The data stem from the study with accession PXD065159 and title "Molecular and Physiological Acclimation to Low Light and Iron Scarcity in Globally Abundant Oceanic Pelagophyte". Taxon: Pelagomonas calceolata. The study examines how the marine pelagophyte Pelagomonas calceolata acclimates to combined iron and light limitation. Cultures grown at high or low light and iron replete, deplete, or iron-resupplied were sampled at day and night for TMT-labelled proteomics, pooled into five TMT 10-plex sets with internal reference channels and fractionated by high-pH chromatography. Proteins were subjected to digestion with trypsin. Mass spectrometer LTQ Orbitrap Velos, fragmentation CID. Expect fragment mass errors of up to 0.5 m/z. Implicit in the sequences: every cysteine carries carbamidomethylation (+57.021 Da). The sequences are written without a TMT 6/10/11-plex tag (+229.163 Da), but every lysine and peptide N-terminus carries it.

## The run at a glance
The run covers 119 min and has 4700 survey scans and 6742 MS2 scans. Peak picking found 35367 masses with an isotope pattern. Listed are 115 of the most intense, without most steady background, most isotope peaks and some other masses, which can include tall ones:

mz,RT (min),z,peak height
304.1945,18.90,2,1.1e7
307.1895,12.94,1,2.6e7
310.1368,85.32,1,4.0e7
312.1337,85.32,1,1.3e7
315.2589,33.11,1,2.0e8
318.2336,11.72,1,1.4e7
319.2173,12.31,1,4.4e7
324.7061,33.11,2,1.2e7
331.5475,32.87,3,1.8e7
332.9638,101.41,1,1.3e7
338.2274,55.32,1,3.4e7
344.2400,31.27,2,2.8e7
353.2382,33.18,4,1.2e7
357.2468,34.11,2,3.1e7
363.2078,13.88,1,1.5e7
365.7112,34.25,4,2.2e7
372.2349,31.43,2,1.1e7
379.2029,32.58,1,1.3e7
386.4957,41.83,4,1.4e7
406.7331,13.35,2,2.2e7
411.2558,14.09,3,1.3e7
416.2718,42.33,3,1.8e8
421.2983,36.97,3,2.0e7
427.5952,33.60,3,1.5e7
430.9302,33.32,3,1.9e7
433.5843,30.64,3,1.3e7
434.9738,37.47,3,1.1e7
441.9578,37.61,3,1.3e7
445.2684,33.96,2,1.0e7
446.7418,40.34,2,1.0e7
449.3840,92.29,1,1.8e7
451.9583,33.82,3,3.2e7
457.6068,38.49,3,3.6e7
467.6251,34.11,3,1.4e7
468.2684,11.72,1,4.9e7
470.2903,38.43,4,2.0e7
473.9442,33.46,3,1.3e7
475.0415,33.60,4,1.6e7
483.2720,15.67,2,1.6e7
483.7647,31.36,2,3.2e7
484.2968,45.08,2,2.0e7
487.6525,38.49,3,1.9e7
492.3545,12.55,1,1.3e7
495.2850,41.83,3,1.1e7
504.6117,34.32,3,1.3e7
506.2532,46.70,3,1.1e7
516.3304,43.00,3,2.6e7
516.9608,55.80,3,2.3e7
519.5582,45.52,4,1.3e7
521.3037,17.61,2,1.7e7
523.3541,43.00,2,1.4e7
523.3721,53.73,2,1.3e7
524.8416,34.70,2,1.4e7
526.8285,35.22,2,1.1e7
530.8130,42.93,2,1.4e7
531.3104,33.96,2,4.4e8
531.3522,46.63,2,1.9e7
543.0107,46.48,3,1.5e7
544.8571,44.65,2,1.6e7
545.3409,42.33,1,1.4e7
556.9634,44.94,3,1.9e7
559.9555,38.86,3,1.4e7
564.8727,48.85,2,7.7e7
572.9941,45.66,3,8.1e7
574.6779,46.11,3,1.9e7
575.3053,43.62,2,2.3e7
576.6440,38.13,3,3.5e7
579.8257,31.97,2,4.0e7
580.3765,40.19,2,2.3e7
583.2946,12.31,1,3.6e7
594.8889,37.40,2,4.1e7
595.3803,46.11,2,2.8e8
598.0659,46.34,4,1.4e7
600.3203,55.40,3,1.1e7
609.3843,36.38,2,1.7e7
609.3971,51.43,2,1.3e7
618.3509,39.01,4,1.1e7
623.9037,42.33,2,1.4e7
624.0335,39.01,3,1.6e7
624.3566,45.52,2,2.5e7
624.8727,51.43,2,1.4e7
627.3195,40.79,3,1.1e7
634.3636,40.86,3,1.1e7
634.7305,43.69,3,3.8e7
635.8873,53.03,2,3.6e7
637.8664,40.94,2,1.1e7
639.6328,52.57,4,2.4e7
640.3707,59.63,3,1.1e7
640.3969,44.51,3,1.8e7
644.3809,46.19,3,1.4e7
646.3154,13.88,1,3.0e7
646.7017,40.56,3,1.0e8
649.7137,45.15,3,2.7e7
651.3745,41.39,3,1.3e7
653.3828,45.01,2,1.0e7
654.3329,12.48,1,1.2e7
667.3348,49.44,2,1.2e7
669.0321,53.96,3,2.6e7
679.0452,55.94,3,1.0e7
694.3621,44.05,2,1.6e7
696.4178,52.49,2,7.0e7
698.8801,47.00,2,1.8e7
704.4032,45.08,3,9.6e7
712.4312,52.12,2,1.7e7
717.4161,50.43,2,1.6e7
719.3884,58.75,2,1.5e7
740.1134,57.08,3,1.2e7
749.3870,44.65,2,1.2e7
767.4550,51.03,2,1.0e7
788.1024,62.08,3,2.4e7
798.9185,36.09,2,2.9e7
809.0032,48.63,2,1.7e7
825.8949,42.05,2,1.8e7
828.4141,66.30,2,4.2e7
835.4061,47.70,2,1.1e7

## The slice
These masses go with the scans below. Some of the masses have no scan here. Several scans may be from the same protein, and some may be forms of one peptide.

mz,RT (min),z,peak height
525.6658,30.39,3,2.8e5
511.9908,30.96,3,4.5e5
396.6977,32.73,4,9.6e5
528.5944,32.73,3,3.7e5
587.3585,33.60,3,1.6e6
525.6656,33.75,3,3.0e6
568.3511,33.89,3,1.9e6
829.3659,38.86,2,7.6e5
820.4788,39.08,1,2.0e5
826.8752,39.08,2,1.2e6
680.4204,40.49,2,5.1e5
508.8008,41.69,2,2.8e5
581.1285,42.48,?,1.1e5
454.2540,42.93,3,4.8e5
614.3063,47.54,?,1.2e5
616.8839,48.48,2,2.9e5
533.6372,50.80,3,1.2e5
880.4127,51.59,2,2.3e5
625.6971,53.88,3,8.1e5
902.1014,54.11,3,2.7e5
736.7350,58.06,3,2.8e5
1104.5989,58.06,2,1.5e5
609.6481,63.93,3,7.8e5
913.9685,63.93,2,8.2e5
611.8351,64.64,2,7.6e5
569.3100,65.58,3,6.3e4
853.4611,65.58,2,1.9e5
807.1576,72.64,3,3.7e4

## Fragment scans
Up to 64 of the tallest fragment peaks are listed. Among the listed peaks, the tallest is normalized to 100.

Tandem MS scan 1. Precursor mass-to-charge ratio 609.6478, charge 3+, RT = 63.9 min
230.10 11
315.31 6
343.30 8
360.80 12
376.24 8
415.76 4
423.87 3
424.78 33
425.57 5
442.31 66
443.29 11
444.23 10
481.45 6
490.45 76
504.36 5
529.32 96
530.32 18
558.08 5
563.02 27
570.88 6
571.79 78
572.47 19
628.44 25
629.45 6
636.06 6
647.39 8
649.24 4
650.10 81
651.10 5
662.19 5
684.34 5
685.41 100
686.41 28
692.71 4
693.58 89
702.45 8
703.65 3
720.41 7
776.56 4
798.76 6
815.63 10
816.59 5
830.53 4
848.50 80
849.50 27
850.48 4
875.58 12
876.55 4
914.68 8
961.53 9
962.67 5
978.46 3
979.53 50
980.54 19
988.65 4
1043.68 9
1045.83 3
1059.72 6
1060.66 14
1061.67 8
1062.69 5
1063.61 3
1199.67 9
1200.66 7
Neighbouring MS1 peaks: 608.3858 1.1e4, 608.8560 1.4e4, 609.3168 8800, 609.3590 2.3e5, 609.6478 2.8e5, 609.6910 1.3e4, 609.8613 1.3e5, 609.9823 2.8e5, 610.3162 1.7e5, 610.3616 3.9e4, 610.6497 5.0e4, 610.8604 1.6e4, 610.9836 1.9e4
Marked peaks:
442.31  y4
529.32  y5
628.44  y6
685.41  y7
343.30  y7++
424.78  y8++
490.45  y9++
720.41  b4
360.80  b4++
571.79  b7++
1199.67  b8
650.10  b9++
693.58  b10++
702.45  b4-H2O
563.02  b7-H2O++
848.50  y8 or b5
961.53  b6-H2O or y9-H2O
979.53  y9 or b6
443.29  y4 isotope
530.32  y5 isotope
629.45  y6 isotope
686.41  y7 isotope
1200.66  b8 isotope
Candidate peptides:
1) DVFEQMYGVSPIGR (99%)
Protein: LNR domain-containing protein (PECAL_5P07830, A0A8J2SX39)

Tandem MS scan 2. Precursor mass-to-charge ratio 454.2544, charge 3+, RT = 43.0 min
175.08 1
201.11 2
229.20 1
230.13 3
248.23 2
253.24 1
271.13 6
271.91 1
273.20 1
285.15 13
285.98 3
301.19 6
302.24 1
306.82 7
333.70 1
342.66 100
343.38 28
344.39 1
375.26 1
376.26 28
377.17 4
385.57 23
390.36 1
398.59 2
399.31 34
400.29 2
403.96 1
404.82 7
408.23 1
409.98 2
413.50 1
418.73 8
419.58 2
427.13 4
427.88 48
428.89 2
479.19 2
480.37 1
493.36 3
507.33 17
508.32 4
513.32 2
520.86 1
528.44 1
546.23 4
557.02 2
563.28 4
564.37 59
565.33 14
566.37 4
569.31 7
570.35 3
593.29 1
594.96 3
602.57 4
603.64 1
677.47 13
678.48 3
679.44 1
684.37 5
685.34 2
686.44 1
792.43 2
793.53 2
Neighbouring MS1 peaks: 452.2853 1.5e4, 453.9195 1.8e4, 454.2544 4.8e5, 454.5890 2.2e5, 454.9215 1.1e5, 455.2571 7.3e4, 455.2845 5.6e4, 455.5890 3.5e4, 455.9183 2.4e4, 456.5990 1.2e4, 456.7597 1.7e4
Marked peaks:
376.26  y1
507.33  y2
564.37  y3
677.47  y4
792.43  y5
301.19  b1
569.31  b3
285.15  b3++
684.37  b4
342.66  b4++
399.31  b5++
427.88  b6++
493.36  b7++
418.73  b6-H2O++
377.17  y1 isotope
508.32  y2 isotope
565.33  y3 isotope
570.35  b3 isotope
678.48  y4 isotope
685.34  b4 isotope
Candidate peptides:
1) AMHDLGMK (99%)
Protein: Rieske domain-containing protein (PECAL_2P02240, A0A8J2WYU7)

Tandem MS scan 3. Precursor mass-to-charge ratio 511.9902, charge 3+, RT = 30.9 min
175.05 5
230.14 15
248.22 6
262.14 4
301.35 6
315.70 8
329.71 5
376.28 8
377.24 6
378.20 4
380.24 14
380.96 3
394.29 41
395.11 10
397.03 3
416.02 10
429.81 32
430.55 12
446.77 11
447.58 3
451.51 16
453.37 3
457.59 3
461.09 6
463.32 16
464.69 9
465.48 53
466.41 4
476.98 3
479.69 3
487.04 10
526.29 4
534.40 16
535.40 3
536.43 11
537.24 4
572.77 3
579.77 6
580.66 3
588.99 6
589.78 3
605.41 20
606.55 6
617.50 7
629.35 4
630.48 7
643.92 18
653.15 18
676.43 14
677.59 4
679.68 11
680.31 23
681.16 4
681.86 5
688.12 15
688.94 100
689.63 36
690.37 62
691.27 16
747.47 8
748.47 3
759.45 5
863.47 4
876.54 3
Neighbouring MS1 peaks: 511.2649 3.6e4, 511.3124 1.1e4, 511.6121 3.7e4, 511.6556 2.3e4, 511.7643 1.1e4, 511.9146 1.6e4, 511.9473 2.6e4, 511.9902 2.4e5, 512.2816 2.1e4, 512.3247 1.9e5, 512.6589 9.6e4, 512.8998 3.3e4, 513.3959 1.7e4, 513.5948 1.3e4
Marked peaks:
376.28  y1
463.32  y2
534.40  y3
605.41  y4
676.43  y5
747.47  y6
876.54  y7
617.50  y8++
301.35  b1
394.29  b3++
429.81  b4++
465.48  b5++
536.43  b7++
630.48  a2
759.45  a3
535.40  y3 isotope
606.55  y4 isotope
677.59  y5 isotope
748.47  y6 isotope
Candidate peptides:
1) AKEAAAASK (99%)
Protein: Uncharacterized protein (PCAL00307_LOCUS15686, A0A7S4EAJ0)

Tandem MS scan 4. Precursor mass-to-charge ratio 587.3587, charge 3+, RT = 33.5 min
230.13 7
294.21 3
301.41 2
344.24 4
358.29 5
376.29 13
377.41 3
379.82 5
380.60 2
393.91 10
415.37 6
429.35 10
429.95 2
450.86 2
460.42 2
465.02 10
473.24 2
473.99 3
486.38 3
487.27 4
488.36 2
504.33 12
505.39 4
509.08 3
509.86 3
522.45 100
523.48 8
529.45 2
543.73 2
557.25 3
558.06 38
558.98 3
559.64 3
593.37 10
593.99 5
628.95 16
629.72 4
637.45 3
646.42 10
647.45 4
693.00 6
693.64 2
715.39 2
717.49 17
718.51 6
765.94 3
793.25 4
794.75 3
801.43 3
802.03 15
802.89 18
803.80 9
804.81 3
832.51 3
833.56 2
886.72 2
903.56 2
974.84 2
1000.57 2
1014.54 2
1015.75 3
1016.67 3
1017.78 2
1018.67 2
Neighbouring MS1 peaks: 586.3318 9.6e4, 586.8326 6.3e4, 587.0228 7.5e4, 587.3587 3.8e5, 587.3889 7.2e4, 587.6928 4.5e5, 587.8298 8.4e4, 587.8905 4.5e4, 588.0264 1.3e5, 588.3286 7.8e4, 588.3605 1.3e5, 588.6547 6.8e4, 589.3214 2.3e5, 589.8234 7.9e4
Marked peaks:
376.29  y1
504.33  y2
646.42  y4
717.49  y5
832.51  y6
903.56  y7
393.91  b3++
429.35  b4++
465.02  b5++
522.45  b6++
558.06  b7++
593.37  b8++
628.95  b9++
693.00  b10++
377.41  y1 isotope
505.39  y2 isotope
647.45  y4 isotope
718.51  y5 isotope
833.56  y6 isotope
Candidate peptides:
1) KQAAADAAAQK (99%)
Protein: Uncharacterized protein (PCAL00307_LOCUS15686, A0A7S4EAJ0)

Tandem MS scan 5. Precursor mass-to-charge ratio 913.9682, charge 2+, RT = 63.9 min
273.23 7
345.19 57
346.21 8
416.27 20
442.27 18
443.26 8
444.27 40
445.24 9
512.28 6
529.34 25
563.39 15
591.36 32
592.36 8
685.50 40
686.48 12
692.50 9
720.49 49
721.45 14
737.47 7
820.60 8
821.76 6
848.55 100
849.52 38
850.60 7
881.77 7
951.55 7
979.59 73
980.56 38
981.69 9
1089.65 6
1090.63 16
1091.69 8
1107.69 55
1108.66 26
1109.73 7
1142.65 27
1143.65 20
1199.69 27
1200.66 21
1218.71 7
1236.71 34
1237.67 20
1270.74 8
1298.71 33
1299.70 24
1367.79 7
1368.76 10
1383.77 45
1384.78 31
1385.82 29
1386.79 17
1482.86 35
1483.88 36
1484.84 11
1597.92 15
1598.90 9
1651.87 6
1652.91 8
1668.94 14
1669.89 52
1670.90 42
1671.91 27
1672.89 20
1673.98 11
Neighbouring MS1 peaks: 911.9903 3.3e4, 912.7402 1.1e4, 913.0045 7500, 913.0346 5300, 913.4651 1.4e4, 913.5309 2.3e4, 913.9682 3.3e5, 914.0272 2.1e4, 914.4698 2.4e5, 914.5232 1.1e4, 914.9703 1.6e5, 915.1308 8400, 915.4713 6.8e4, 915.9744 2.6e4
The same neutral mass as scan 1, in a different charge state and at about the same time. Shared peaks include scan 1's b4, b8, y4, y5 and y7.
Marked peaks:
442.27  y4
529.34  y5
685.50  y7
1107.69  y10
1236.71  y11
1383.77  y12
1482.86  y13
444.27  b2
591.36  b3
720.49  b4
1142.65  b7
1199.69  b8
1298.71  b9
1652.91  b13
512.28  y5-NH3
1089.65  y10-H2O
1090.63  y10-NH3
1218.71  y11-H2O
1367.79  b10-H2O
1368.76  b10-NH3
563.39  a3
820.60  a5
951.55  a6
1270.74  a9
345.19  y3 or b1
692.50  a4 or y12++
848.55  y8 or b5
979.59  y9 or b6
445.24  b2 isotope
592.36  b3 isotope
686.48  y7 isotope
721.45  b4 isotope
1091.69  y10-NH3 isotope
1108.66  y10 isotope
1143.65  b7 isotope
1200.66  b8 isotope
1237.67  y11 isotope
1299.70  b9 isotope
1384.78  y12 isotope
1483.88  y13 isotope
Candidate peptides:
1) DVFEQMYGVSPIGR (99%)
Protein: LNR domain-containing protein (PECAL_5P07830, A0A8J2SX39)

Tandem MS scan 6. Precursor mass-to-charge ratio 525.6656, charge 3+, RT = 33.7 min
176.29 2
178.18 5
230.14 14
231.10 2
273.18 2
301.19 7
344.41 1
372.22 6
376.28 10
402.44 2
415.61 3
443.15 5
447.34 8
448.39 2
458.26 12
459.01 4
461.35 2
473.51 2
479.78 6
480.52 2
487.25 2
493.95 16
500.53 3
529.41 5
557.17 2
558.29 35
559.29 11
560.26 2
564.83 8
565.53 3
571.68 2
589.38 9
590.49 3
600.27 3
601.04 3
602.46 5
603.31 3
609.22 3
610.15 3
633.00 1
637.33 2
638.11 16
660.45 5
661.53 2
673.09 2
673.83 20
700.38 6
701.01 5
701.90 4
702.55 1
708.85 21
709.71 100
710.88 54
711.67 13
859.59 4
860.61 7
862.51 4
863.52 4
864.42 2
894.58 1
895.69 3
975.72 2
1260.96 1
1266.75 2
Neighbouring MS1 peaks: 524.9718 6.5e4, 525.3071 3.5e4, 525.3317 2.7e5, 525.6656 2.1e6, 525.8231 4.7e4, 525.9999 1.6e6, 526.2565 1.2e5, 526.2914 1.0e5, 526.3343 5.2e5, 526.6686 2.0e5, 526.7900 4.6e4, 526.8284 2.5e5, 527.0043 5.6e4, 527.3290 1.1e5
Marked peaks:
376.28  y1
447.34  y2
589.38  y4
660.45  y5
602.46  y8++
638.11  y9++
301.19  b1
372.22  b2
443.15  b3
558.29  b4
458.26  b5++
493.95  b6++
529.41  b7++
564.83  b8++
600.27  b9++
273.18  a1
448.39  y2 isotope
559.29  b4 isotope
590.49  y4 isotope
661.53  y5 isotope
Candidate peptides:
1) AAADKAAAAK (98%)
Protein: Uncharacterized protein (PCAL00307_LOCUS15686, A0A7S4EAJ0)

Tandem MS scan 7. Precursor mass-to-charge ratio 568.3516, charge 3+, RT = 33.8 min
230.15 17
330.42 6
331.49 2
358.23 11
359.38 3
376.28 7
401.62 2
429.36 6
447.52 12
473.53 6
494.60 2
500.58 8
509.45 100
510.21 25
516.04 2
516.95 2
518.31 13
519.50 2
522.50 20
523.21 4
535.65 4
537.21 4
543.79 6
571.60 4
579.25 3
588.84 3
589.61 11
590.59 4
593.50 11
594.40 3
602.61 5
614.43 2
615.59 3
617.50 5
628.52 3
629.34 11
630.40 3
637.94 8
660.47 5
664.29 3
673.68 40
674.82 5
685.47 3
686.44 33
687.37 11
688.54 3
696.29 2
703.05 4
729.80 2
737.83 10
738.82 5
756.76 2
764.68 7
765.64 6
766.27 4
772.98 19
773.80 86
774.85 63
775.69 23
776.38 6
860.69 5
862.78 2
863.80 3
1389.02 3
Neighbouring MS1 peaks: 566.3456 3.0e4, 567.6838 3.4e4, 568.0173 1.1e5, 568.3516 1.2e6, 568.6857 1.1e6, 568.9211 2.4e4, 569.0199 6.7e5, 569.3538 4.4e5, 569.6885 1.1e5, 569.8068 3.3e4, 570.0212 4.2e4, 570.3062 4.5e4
Compared with scan 6, this peptide measures about 128.06 Da heavier. The peaks in common include scan 6's y1, y2, y4, y5, y8++ and y9++. Moved by the same mass, divided by the ion's charge: that scan's b4 to 686.44 (b5 here), b5++ to 522.50 (b6++ here).
Marked peaks:
376.28  y1
447.52  y2
518.31  y3
589.61  y4
660.47  y5
509.45  y6++
602.61  y8++
637.94  y9++
673.68  y10++
358.23  b1
686.44  b5
522.50  b6++
593.50  b8++ or y8-H2O++
629.34  b9++ or y9-H2O++
519.50  y3 isotope
590.59  y4 isotope
687.37  b5 isotope
Candidate peptides:
1) QAAADKAAAAK (99%)
Protein: Uncharacterized protein (PCAL00307_LOCUS15686, A0A7S4EAJ0)

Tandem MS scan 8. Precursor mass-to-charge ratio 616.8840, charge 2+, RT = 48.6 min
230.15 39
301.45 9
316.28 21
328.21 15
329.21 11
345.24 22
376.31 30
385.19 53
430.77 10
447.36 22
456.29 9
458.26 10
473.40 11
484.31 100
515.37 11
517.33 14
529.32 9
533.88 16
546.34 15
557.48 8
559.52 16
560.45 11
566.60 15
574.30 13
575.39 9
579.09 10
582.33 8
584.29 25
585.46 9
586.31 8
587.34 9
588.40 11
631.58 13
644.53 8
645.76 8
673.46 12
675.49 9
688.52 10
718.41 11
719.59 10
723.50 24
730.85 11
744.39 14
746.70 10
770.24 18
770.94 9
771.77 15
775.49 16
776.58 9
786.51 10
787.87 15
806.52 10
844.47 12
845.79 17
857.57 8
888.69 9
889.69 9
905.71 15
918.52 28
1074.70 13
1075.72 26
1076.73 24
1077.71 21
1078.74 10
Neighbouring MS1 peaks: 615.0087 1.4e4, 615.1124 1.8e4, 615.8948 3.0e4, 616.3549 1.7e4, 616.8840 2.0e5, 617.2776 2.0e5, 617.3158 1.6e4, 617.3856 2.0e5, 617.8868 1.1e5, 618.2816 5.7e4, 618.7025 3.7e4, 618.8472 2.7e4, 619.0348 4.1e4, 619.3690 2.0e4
Marked peaks:
376.31  y1
447.36  y2
631.58  y4
316.28  y4++
718.41  y5
775.49  y6
888.69  y7
345.24  b1
458.26  b2
515.37  b3
673.46  b5
786.51  b6
857.57  b7
584.29  b4-H2O
585.46  b4-H2O isotope
776.58  y6 isotope
Candidate peptides:
1) DLGSALAK (99%)
Protein: Uncharacterized protein (PECAL_3P12240, A0A8J2X268)

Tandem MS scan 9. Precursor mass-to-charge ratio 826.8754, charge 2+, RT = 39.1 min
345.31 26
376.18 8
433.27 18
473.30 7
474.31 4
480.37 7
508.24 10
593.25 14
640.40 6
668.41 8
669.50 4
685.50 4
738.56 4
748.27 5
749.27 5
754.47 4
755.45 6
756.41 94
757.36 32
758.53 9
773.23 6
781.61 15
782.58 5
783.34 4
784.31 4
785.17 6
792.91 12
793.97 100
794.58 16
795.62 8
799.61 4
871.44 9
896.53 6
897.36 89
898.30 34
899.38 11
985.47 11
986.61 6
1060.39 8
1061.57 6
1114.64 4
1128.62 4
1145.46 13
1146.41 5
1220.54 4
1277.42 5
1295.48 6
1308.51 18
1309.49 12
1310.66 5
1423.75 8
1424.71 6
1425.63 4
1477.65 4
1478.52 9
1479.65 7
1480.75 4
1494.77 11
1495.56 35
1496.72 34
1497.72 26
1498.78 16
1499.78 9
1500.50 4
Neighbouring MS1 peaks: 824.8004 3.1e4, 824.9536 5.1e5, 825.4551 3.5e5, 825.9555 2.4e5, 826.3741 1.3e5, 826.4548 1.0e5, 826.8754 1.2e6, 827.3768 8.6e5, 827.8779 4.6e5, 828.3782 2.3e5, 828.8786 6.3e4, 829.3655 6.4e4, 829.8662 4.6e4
Marked peaks:
376.18  y1
433.27  y2
593.25  y3
756.41  y4
871.44  y5
985.47  y6
1145.46  y7
1308.51  y8
345.31  b1
508.24  b2
668.41  b3
897.36  b5
1060.39  b6
1220.54  b7
1277.42  b8
480.37  a2
640.40  a3
669.50  b3 isotope
757.36  y4 isotope
898.30  b5 isotope
986.61  y6 isotope
1061.57  b6 isotope
1146.41  y7 isotope
1309.49  y8 isotope
Candidate peptides:
1) DYCNDYCGK (99%)
Protein: LNR domain-containing protein (PECAL_5P07830, A0A8J2SX39)

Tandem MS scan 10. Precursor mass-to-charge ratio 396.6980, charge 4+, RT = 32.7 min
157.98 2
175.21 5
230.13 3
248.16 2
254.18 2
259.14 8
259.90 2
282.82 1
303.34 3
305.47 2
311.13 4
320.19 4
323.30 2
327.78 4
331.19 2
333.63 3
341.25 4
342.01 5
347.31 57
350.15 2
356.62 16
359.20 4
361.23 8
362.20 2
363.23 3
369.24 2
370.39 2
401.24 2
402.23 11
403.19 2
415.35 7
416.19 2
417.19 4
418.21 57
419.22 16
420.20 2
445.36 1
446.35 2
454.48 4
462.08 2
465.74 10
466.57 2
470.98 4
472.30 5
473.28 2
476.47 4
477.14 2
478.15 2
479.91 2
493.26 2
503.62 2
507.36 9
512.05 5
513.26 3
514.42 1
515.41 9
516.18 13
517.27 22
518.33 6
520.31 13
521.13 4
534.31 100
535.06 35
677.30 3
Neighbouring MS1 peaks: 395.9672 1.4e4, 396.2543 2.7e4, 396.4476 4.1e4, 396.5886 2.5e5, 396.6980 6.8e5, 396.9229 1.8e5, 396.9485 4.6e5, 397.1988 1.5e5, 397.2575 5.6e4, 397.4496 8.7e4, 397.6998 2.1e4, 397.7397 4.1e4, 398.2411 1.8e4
Marked peaks:
175.21  y1
361.23  y2
418.21  y3
517.27  y4
327.78  y5++
402.23  b2
677.30  b4
417.19  b5++
465.74  b6++
356.62  b7+++
401.24  y3-NH3
259.14  y4++ or a1
534.31  a3 or b7++
362.20  y2 isotope
403.19  b2 isotope
419.22  y3 isotope
518.33  y4 isotope
Candidate peptides:
1) GDCDRPHVGWR (99%)
Protein: LNR domain-containing protein (PECAL_5P07830, A0A8J2SX39)

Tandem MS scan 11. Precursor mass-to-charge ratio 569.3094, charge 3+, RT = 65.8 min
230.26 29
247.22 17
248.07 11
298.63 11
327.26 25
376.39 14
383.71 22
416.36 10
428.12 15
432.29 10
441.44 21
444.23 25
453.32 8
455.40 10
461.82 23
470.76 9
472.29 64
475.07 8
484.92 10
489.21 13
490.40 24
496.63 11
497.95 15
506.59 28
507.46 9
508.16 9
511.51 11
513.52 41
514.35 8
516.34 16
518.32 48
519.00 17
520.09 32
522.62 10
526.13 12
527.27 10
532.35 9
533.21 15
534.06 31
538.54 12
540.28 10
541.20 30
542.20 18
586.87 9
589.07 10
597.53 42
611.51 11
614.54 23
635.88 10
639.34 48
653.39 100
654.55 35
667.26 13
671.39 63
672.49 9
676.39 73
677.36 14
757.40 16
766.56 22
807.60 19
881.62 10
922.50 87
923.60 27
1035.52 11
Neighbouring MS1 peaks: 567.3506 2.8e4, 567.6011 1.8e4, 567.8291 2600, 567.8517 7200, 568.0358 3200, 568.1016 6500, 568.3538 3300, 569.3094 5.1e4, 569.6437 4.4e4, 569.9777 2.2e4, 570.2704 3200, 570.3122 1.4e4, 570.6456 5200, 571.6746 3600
Marked peaks:
416.36  y3
513.52  y4
614.54  y5
671.39  y6
490.40  b2
676.39  b4
807.60  b5
922.50  b6
461.82  b6++
1035.52  b7
518.32  b7++
597.53  b9++
472.29  b2-H2O
766.56  b12++ or y7-H2O
514.35  y4 isotope
672.49  y6 isotope
677.36  b4 isotope
923.60  b6 isotope
Candidate peptides:
1) FLGEMDLGTPLQR (99%)
Protein: Uncharacterized protein (PECAL_3P12240, A0A8J2X268)

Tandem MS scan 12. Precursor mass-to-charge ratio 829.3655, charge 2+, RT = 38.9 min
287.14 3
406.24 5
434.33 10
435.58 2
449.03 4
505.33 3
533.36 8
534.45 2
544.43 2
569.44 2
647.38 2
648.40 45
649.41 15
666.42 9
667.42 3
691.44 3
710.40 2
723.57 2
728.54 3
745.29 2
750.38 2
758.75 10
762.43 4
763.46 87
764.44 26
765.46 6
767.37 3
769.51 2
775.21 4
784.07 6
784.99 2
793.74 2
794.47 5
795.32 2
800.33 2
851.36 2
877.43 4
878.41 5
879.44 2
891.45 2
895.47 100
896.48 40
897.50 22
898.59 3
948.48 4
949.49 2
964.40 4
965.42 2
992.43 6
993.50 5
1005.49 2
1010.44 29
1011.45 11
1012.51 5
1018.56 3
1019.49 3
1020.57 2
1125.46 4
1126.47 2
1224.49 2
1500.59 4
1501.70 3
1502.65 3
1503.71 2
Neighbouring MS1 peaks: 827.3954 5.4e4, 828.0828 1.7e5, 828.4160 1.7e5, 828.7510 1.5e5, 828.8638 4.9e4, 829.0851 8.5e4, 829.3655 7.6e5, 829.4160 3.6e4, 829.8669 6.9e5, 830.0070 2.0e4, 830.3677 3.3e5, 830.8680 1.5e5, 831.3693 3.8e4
Marked peaks:
710.40  y6
767.37  y7
895.47  y9
1010.44  y10
1125.46  y11
287.14  b1
434.33  b2
533.36  b3
648.40  b4
763.46  b5
891.45  b7
948.48  b8
1005.49  b9
877.43  y9-H2O
878.41  y9-NH3
992.43  y10-H2O
745.29  b5-H2O
406.24  a2
505.33  a3
534.45  b3 isotope
649.41  b4 isotope
764.44  b5 isotope
879.44  y9-NH3 isotope
896.48  y9 isotope
949.49  b8 isotope
1011.45  y10 isotope
1126.47  y11 isotope
Candidate peptides:
1) GFVDN(+0.98)GAGGTGCCR (99%)
Protein: LNR domain-containing protein (PECAL_5P07830, A0A8J2SX39)

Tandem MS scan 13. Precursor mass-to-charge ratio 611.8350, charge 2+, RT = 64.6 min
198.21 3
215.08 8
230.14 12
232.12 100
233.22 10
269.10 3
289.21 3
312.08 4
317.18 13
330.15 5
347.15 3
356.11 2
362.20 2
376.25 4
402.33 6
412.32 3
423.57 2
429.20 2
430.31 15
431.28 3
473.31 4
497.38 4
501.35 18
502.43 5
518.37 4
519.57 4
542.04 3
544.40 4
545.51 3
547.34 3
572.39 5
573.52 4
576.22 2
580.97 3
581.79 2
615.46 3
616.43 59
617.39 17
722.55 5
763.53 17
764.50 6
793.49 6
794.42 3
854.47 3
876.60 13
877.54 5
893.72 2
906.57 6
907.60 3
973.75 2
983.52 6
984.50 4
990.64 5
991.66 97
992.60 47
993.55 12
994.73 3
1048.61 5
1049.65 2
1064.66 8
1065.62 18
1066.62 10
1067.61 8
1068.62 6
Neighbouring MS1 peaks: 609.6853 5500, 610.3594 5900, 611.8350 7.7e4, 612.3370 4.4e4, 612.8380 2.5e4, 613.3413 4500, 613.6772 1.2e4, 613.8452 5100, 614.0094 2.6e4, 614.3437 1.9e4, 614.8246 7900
Marked peaks:
232.12  y2
347.15  y3
722.55  y6
793.49  y7
906.57  y8
317.18  b1
430.31  b2
501.35  b3
616.43  b4
763.53  b5
876.60  b6
991.66  b7
1048.61  b8
412.32  b2-H2O
289.21  a1
402.33  a2
431.28  b2 isotope
502.43  b3 isotope
617.39  b4 isotope
764.50  b5 isotope
794.42  y7 isotope
877.54  b6 isotope
907.60  y8 isotope
992.60  b7 isotope
1049.65  b8 isotope
Candidate peptides:
1) SLADFLDGR (99%)
Protein: Uncharacterized protein (PECAL_3P12240, A0A8J2X268)

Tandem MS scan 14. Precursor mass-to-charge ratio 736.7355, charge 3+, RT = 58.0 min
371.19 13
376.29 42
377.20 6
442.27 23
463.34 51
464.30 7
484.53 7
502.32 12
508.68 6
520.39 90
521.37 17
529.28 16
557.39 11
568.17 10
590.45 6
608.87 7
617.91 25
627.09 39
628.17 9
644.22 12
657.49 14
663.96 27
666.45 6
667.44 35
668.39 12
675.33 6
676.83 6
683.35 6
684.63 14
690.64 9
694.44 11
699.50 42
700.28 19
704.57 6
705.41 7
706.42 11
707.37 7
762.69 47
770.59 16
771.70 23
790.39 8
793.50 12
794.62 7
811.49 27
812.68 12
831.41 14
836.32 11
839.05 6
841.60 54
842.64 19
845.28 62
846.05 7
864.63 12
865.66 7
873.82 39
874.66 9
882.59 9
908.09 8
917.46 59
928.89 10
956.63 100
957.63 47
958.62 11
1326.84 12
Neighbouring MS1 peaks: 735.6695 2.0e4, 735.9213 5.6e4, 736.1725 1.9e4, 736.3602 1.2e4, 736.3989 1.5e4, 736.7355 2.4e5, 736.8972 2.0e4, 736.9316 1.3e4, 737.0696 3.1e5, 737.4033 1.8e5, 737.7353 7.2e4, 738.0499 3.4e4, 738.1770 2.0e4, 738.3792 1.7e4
Marked peaks:
376.29  y1
463.34  y2
520.39  y3
667.44  y4
811.49  y6
882.59  y7
627.09  y11++
684.63  y12++
442.27  b2
529.28  b3
657.49  b4
770.59  b5
841.60  b6
956.63  b7
1326.84  b11
663.96  b11++
699.50  b12++
771.70  b14++
845.28  b15++
873.82  b16++
917.46  b17++
502.32  y3-H2O
706.42  y5-H2O
793.50  y6-H2O
617.91  y11-H2O++
675.33  y12-H2O++
590.45  b10-H2O++
690.64  b12-H2O++
762.69  b14-H2O++
908.09  b17-H2O++
377.20  y1 isotope
464.30  y2 isotope
521.37  y3 isotope
668.39  y4 isotope
707.37  y5-H2O isotope
794.62  y6-H2O isotope
812.68  y6 isotope
842.64  b6 isotope
957.63  b7 isotope
Candidate peptides:
1) LVSQLADPSGEASGFGSK (99%)
Protein: TOG domain-containing protein (PECAL_6P17710, A0A8J2X566)

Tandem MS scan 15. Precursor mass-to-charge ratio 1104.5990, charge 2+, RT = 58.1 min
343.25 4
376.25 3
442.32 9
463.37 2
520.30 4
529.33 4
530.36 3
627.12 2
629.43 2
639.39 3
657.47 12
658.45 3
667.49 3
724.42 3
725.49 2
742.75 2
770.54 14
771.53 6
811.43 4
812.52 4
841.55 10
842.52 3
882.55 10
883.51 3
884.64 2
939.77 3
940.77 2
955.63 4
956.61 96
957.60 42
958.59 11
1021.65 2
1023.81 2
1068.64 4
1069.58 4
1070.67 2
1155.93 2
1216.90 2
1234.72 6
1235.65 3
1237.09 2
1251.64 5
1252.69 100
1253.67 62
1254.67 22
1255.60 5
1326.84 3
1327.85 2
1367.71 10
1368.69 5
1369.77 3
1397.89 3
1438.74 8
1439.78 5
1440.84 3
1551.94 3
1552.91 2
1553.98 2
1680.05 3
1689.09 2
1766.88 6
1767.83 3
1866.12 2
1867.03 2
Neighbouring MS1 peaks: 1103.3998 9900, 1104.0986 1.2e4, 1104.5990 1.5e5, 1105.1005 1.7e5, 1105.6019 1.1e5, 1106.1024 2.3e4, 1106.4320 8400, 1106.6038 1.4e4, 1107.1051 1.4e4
The same neutral mass as scan 14, in a different charge state and at about the same time. Shared peaks include that scan's b7, b11, y1, y2, y3, y4, y6 and y7.
Marked peaks:
376.25  y1
463.37  y2
520.30  y3
667.49  y4
724.42  y5
811.43  y6
882.55  y7
1068.64  y9
1252.69  y11
1367.71  y12
1438.74  y13
1551.94  y14
1766.88  y16
1866.12  y17
343.25  b1
442.32  b2
529.33  b3
657.47  b4
770.54  b5
841.55  b6
956.61  b7
1326.84  b11
1397.89  b12
1234.72  y11-H2O
639.39  b4-H2O
629.43  a4
658.45  b4 isotope
771.53  b5 isotope
842.52  b6 isotope
883.51  y7 isotope
957.60  b7 isotope
1253.67  y11 isotope
1327.85  b11 isotope
1368.69  y12 isotope
1439.78  y13 isotope
1552.91  y14 isotope
1767.83  y16 isotope
1867.03  y17 isotope
Candidate peptides:
1) LVSQLADPSGEASGFGSK (99%)
Protein: TOG domain-containing protein (PECAL_6P17710, A0A8J2X566)

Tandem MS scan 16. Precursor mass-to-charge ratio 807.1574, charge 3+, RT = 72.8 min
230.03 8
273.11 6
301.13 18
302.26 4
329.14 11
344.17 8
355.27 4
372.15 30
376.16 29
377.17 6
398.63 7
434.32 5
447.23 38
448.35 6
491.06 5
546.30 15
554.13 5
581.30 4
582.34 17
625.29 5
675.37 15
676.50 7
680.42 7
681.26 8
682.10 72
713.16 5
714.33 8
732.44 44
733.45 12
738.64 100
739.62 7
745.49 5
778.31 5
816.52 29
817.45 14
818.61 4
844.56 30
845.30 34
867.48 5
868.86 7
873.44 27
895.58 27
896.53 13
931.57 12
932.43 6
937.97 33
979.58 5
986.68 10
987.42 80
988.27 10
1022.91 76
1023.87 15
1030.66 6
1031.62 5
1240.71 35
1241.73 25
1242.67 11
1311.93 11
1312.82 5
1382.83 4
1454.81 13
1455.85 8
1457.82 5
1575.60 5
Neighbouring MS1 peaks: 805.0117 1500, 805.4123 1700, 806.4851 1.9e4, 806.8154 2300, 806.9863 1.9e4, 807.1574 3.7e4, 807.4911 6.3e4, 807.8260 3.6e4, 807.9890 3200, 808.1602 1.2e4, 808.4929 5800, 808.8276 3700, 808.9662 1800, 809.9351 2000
Marked peaks:
376.16  y1
447.23  y2
546.30  y3
675.37  y4
732.44  y5
845.30  y6
329.14  b1
895.58  b7
625.29  b10++
682.10  b11++
738.64  b12++
844.56  b14++
873.44  b15++
937.97  b16++
987.42  b17++
1022.91  b18++
931.57  y15-H2O++
1457.82  b12-H2O
301.13  a1
377.17  y1 isotope
448.35  y2 isotope
676.50  y4 isotope
733.45  y5 isotope
896.53  b7 isotope
Candidate peptides:
1) VPGGEILPEQLIVLGEVAK (99%)
Protein: Rieske domain-containing protein (PECAL_2P02240, A0A8J2WYU7)

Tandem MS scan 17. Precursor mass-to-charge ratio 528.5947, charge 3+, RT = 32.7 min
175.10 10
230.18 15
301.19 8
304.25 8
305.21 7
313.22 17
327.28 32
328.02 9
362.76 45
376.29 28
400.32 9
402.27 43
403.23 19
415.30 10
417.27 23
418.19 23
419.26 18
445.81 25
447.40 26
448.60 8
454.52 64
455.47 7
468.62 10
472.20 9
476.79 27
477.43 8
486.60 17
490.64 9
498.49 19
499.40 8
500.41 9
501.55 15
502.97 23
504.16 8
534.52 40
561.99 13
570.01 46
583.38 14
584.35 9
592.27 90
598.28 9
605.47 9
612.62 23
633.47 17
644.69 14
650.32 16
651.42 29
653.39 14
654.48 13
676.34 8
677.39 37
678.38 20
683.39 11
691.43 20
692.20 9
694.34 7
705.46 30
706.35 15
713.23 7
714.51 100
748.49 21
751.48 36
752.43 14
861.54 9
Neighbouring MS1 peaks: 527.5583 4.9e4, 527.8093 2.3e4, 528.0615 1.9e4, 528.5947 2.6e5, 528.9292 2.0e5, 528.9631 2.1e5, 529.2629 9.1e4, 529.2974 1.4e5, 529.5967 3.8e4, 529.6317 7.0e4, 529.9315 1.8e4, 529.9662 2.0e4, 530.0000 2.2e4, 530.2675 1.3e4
The same neutral mass as scan 10, in a different charge state and at about the same time. Recurring here: scan 10's b2, b4, b5++, y1 and y5++.
Marked peaks:
175.10  y1
328.02  y5++
751.48  y6
376.29  y6++
454.52  y7++
592.27  y9++
402.27  b2
677.39  b4
417.27  b5++
534.52  b7++
612.62  b9++
705.46  b10++
678.38  b4 isotope
752.43  y6 isotope
Candidate peptides:
1) GDCDRPHVGWR (99%)
Protein: LNR domain-containing protein (PECAL_5P07830, A0A8J2SX39)

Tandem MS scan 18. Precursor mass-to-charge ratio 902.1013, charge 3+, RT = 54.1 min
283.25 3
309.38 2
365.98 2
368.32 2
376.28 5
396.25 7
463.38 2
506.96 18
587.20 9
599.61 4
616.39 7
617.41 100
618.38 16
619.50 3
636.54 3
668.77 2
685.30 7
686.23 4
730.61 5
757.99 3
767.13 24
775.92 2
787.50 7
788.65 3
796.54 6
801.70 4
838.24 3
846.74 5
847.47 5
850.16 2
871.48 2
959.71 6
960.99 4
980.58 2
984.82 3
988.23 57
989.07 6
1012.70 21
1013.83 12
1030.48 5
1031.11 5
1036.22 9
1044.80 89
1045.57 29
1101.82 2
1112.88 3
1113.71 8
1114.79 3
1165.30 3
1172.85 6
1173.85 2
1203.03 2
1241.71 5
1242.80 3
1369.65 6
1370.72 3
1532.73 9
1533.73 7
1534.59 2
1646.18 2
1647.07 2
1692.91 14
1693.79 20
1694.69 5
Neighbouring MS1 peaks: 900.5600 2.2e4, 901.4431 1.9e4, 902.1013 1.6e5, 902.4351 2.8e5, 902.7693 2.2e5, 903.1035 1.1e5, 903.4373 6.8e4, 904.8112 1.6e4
Marked peaks:
376.28  y1
463.38  y2
617.41  y4
309.38  y4++
730.61  y5
365.98  y5++
1012.70  y8
506.96  y8++
1172.85  y9
587.20  y9++
668.77  y10++
636.54  b3
1113.71  b7
1241.71  b8
1369.65  b9
1532.73  b10
767.13  b10++
1692.91  b11
959.71  b13++
988.23  b14++
1044.80  b15++
1165.30  b18++
599.61  y4-H2O
757.99  b10-H2O++
1013.83  y8 isotope
1114.79  b7 isotope
1173.85  y9 isotope
1242.80  b8 isotope
1370.72  b9 isotope
1533.73  b10 isotope
Candidate peptides:
1) GWYCSTEQQYCPQGLPGSK (99%)
Protein: LNR domain-containing protein (PECAL_5P07830, A0A8J2SX39)

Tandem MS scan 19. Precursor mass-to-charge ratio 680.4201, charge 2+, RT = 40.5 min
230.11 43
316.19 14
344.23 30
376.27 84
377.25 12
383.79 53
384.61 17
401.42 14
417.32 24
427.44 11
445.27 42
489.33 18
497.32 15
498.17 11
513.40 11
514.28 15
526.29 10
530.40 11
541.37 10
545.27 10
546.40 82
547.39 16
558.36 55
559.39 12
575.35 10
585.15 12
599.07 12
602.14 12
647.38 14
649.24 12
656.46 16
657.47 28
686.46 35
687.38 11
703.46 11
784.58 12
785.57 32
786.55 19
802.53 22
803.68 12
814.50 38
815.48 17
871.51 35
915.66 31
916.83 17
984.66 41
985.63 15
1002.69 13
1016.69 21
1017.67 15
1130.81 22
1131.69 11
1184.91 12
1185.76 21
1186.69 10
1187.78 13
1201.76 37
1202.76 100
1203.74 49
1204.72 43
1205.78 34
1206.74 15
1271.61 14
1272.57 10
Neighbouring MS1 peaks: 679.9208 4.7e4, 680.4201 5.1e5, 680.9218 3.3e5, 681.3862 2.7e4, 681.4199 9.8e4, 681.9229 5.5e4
Marked peaks:
376.27  y1
489.33  y2
546.40  y3
802.53  y5
915.66  y6
1016.69  y7
344.23  b1
445.27  b2
558.36  b3
686.46  b4
814.50  b5
871.51  b6
984.66  b7
656.46  y4-H2O
657.47  y4-NH3
541.37  b3-NH3
316.19  a1
417.32  a2
530.40  a3
377.25  y1 isotope
547.39  y3 isotope
559.39  b3 isotope
687.38  b4 isotope
803.68  y5 isotope
815.48  b5 isotope
916.83  y6 isotope
985.63  b7 isotope
1017.67  y7 isotope
Candidate peptides:
1) NTLQQGIK (99%)
Protein: Mitochondrial carrier protein (PCAL00307_LOCUS8730, A0A7S3ZT93)

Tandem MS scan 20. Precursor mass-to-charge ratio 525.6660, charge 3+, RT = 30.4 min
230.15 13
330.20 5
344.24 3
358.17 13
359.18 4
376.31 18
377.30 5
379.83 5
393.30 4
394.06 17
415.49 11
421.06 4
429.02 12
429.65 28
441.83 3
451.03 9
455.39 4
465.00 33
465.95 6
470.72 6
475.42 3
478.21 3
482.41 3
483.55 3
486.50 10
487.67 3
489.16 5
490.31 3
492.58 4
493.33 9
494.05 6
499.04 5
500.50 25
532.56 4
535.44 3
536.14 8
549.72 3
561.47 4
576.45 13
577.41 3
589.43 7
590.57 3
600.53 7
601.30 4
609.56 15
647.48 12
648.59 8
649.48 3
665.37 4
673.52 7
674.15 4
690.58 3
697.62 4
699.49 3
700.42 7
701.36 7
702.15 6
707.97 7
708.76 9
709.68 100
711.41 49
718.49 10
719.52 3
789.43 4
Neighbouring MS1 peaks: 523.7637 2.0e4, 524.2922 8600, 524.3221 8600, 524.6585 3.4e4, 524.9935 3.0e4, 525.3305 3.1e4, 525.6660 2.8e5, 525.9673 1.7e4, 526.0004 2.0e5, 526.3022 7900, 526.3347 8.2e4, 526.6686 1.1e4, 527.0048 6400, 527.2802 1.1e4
Marked peaks:
376.31  y1
576.45  y3
647.48  y4
718.49  y5
789.43  y6
609.56  y8++
394.06  b3++
429.65  b4++
465.00  b5++
500.50  b6++
377.30  y1 isotope
577.41  y3 isotope
719.52  y5 isotope
Candidate peptides:
1) QKAAAAAEK (99%)
Protein: Uncharacterized protein (PCAL00307_LOCUS15686, A0A7S4EAJ0)

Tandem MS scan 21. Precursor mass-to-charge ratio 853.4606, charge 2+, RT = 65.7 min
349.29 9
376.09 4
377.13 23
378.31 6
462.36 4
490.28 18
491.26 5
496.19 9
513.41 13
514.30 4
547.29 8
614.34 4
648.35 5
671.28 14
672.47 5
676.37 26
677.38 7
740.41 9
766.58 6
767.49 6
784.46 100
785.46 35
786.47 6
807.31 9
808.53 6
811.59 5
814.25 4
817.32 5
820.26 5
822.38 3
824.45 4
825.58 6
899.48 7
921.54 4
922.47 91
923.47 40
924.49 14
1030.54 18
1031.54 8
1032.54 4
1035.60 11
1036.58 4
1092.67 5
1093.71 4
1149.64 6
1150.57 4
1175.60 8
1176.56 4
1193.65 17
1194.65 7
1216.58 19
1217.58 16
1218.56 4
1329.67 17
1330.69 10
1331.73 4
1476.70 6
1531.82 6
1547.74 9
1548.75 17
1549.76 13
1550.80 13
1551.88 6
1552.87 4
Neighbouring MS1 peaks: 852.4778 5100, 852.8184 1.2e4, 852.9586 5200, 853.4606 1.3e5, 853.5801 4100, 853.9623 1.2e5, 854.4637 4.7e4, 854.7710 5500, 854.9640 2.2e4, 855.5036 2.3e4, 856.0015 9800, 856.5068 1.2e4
Same neutral mass as scan 11, at another charge and at about the same time. Shared peaks include scan 11's b2, b4, b5, b6, b7, y4, y5 and y6.
Marked peaks:
513.41  y4
614.34  y5
671.28  y6
784.46  y7
899.48  y8
1030.54  y9
1216.58  y11
1329.67  y12
377.13  b1
490.28  b2
547.29  b3
676.37  b4
807.31  b5
922.47  b6
1035.60  b7
1092.67  b8
1193.65  b9
1531.82  b12
496.19  y4-NH3
767.49  y7-NH3
1175.60  b9-H2O
349.29  a1
462.36  a2
648.35  a4
378.31  b1 isotope
491.26  b2 isotope
514.30  y4 isotope
672.47  y6 isotope
677.38  b4 isotope
785.46  y7 isotope
923.47  b6 isotope
1031.54  y9 isotope
1036.58  b7 isotope
1093.71  b8 isotope
1176.56  b9-H2O isotope
1194.65  b9 isotope
1217.58  y11 isotope
1330.69  y12 isotope
Candidate peptides:
1) FLGEMDLGTPLQR (99%)
Protein: Uncharacterized protein (PECAL_3P12240, A0A8J2X268)

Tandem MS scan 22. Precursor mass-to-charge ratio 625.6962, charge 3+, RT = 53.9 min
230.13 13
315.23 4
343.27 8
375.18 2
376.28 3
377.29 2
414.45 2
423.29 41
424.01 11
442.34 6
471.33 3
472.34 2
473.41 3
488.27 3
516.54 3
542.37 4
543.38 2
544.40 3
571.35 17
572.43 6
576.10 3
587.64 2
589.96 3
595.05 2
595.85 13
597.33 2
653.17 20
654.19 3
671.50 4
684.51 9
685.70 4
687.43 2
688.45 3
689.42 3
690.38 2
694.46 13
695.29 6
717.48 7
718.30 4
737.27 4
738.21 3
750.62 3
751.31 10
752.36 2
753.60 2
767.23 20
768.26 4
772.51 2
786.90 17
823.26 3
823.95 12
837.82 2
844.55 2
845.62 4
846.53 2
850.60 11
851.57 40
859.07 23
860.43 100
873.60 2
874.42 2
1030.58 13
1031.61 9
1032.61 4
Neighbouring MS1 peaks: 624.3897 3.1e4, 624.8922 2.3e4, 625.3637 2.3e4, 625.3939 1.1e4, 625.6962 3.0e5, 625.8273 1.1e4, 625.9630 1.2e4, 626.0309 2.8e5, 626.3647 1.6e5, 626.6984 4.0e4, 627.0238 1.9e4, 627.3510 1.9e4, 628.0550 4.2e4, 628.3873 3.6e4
Marked peaks:
375.18  y3
488.27  y4
845.62  y5
423.29  y5++
516.54  y7++
653.17  y9++
717.48  y10++
767.23  y11++
343.27  b1
442.34  b2
571.35  b3
684.51  b4
844.55  b5
1030.58  b7
694.46  b8++
751.31  b9++
786.90  b10++
315.23  a1
572.43  b3 isotope
685.70  b4 isotope
846.53  y5 isotope
Candidate peptides:
1) LVELCADKLAER (99%)
Protein: Rieske domain-containing protein (PECAL_2P02240, A0A8J2WYU7)

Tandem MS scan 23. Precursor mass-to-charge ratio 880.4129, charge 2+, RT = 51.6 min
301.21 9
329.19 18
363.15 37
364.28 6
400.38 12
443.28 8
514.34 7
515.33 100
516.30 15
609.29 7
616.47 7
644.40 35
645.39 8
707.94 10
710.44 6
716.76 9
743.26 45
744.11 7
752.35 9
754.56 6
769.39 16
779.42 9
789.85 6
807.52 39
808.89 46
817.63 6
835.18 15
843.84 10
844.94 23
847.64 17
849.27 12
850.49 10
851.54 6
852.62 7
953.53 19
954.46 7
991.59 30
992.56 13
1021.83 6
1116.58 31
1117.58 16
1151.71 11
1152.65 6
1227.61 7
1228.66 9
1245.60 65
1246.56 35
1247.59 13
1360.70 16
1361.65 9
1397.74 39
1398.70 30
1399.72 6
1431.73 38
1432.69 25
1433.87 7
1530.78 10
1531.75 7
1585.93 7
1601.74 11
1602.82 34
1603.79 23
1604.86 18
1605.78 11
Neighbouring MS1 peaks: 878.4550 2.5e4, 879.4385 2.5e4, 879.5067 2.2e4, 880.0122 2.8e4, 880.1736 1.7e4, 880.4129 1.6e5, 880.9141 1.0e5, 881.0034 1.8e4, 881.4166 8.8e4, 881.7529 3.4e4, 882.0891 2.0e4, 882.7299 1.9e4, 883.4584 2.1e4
Marked peaks:
363.15  y3
609.29  y5
769.39  y6
953.53  y8
1116.58  y9
1245.60  y10
1360.70  y11
1431.73  y12
329.19  b1
400.38  b2
515.33  b3
644.40  b4
807.52  b5
991.59  b7
1151.71  b8
1397.74  b10
1585.93  b12
752.35  y6-NH3
1227.61  y10-H2O
1228.66  y10-NH3
301.21  a1
616.47  a4
779.42  a5
364.28  y3 isotope
516.30  b3 isotope
645.39  b4 isotope
954.46  y8 isotope
992.56  b7 isotope
1117.58  y9 isotope
1152.65  b8 isotope
1246.56  y10 isotope
1361.65  y11 isotope
1398.70  b10 isotope
1432.69  y12 isotope
Candidate peptides:
1) VADEYALCMDSTR (99%)
Protein: Uncharacterized protein (PECAL_3P12240, A0A8J2X268)

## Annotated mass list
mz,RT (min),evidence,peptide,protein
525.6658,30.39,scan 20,QKAAAAAEK,Uncharacterized protein (A0A7S4EAJ0)
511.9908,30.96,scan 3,AKEAAAASK,Uncharacterized protein (A0A7S4EAJ0)
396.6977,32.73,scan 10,GDCDRPHVGWR,LNR domain-containing protein (A0A8J2SX39)
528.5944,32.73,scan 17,GDCDRPHVGWR,LNR domain-containing protein (A0A8J2SX39)
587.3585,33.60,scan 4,KQAAADAAAQK,Uncharacterized protein (A0A7S4EAJ0)
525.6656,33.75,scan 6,AAADKAAAAK,Uncharacterized protein (A0A7S4EAJ0)
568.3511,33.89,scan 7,QAAADKAAAAK,Uncharacterized protein (A0A7S4EAJ0)
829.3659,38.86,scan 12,GFVDN(+0.98)GAGGTGCCR,LNR domain-containing protein (A0A8J2SX39)
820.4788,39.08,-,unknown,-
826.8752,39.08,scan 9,DYCNDYCGK,LNR domain-containing protein (A0A8J2SX39)
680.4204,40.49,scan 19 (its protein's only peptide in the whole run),NTLQQGIK,Mitochondrial carrier protein (A0A7S3ZT93) (rests on one peptide)
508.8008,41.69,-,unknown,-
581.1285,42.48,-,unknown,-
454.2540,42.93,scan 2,AMHDLGMK,Rieske domain-containing protein (A0A8J2WYU7)
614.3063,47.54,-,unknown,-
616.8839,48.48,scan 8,DLGSALAK,Uncharacterized protein (A0A8J2X268)
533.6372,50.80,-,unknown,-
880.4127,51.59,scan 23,VADEYALCMDSTR,Uncharacterized protein (A0A8J2X268)
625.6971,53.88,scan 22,LVELCADKLAER,Rieske domain-containing protein (A0A8J2WYU7)
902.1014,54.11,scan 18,GWYCSTEQQYCPQGLPGSK,LNR domain-containing protein (A0A8J2SX39)
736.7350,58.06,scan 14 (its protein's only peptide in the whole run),LVSQLADPSGEASGFGSK,TOG domain-containing protein (A0A8J2X566) (rests on one peptide)
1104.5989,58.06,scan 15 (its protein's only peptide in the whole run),LVSQLADPSGEASGFGSK,TOG domain-containing protein (A0A8J2X566) (rests on one peptide)
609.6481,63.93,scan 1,DVFEQMYGVSPIGR,LNR domain-containing protein (A0A8J2SX39)
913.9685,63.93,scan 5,DVFEQMYGVSPIGR,LNR domain-containing protein (A0A8J2SX39)
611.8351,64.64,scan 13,SLADFLDGR,Uncharacterized protein (A0A8J2X268)
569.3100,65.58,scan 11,FLGEMDLGTPLQR,Uncharacterized protein (A0A8J2X268)
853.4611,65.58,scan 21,FLGEMDLGTPLQR,Uncharacterized protein (A0A8J2X268)
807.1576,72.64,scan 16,VPGGEILPEQLIVLGEVAK,Rieske domain-containing protein (A0A8J2WYU7)

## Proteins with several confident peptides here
- Scans 1, 5, 9, 10, 12, 17 and 18: 5 peptides of LNR domain-containing protein (PECAL_5P07830, A0A8J2SX39). These scans cover residues 399-412, 539-552, 979-997, 1011-1021 and 1110-1118 of its 1125 residues.
- Scans 2, 16 and 22: 3 peptides of Rieske domain-containing protein (PECAL_2P02240, A0A8J2WYU7). These scans cover residues 59-70, 219-226 and 634-652 of its 1062 residues.
- Scans 3, 4, 6, 7 and 20: 5 peptides of Uncharacterized protein (PCAL00307_LOCUS15686, A0A7S4EAJ0). These scans cover residues 341-351, 423-431 and 457-476 of its 616 residues.
- Scans 8, 11, 13, 21 and 23: 4 peptides of Uncharacterized protein (PECAL_3P12240, A0A8J2X268). These scans cover residues 685-697, 1130-1138, 1460-1467 and 2594-2606 of its 4191 residues.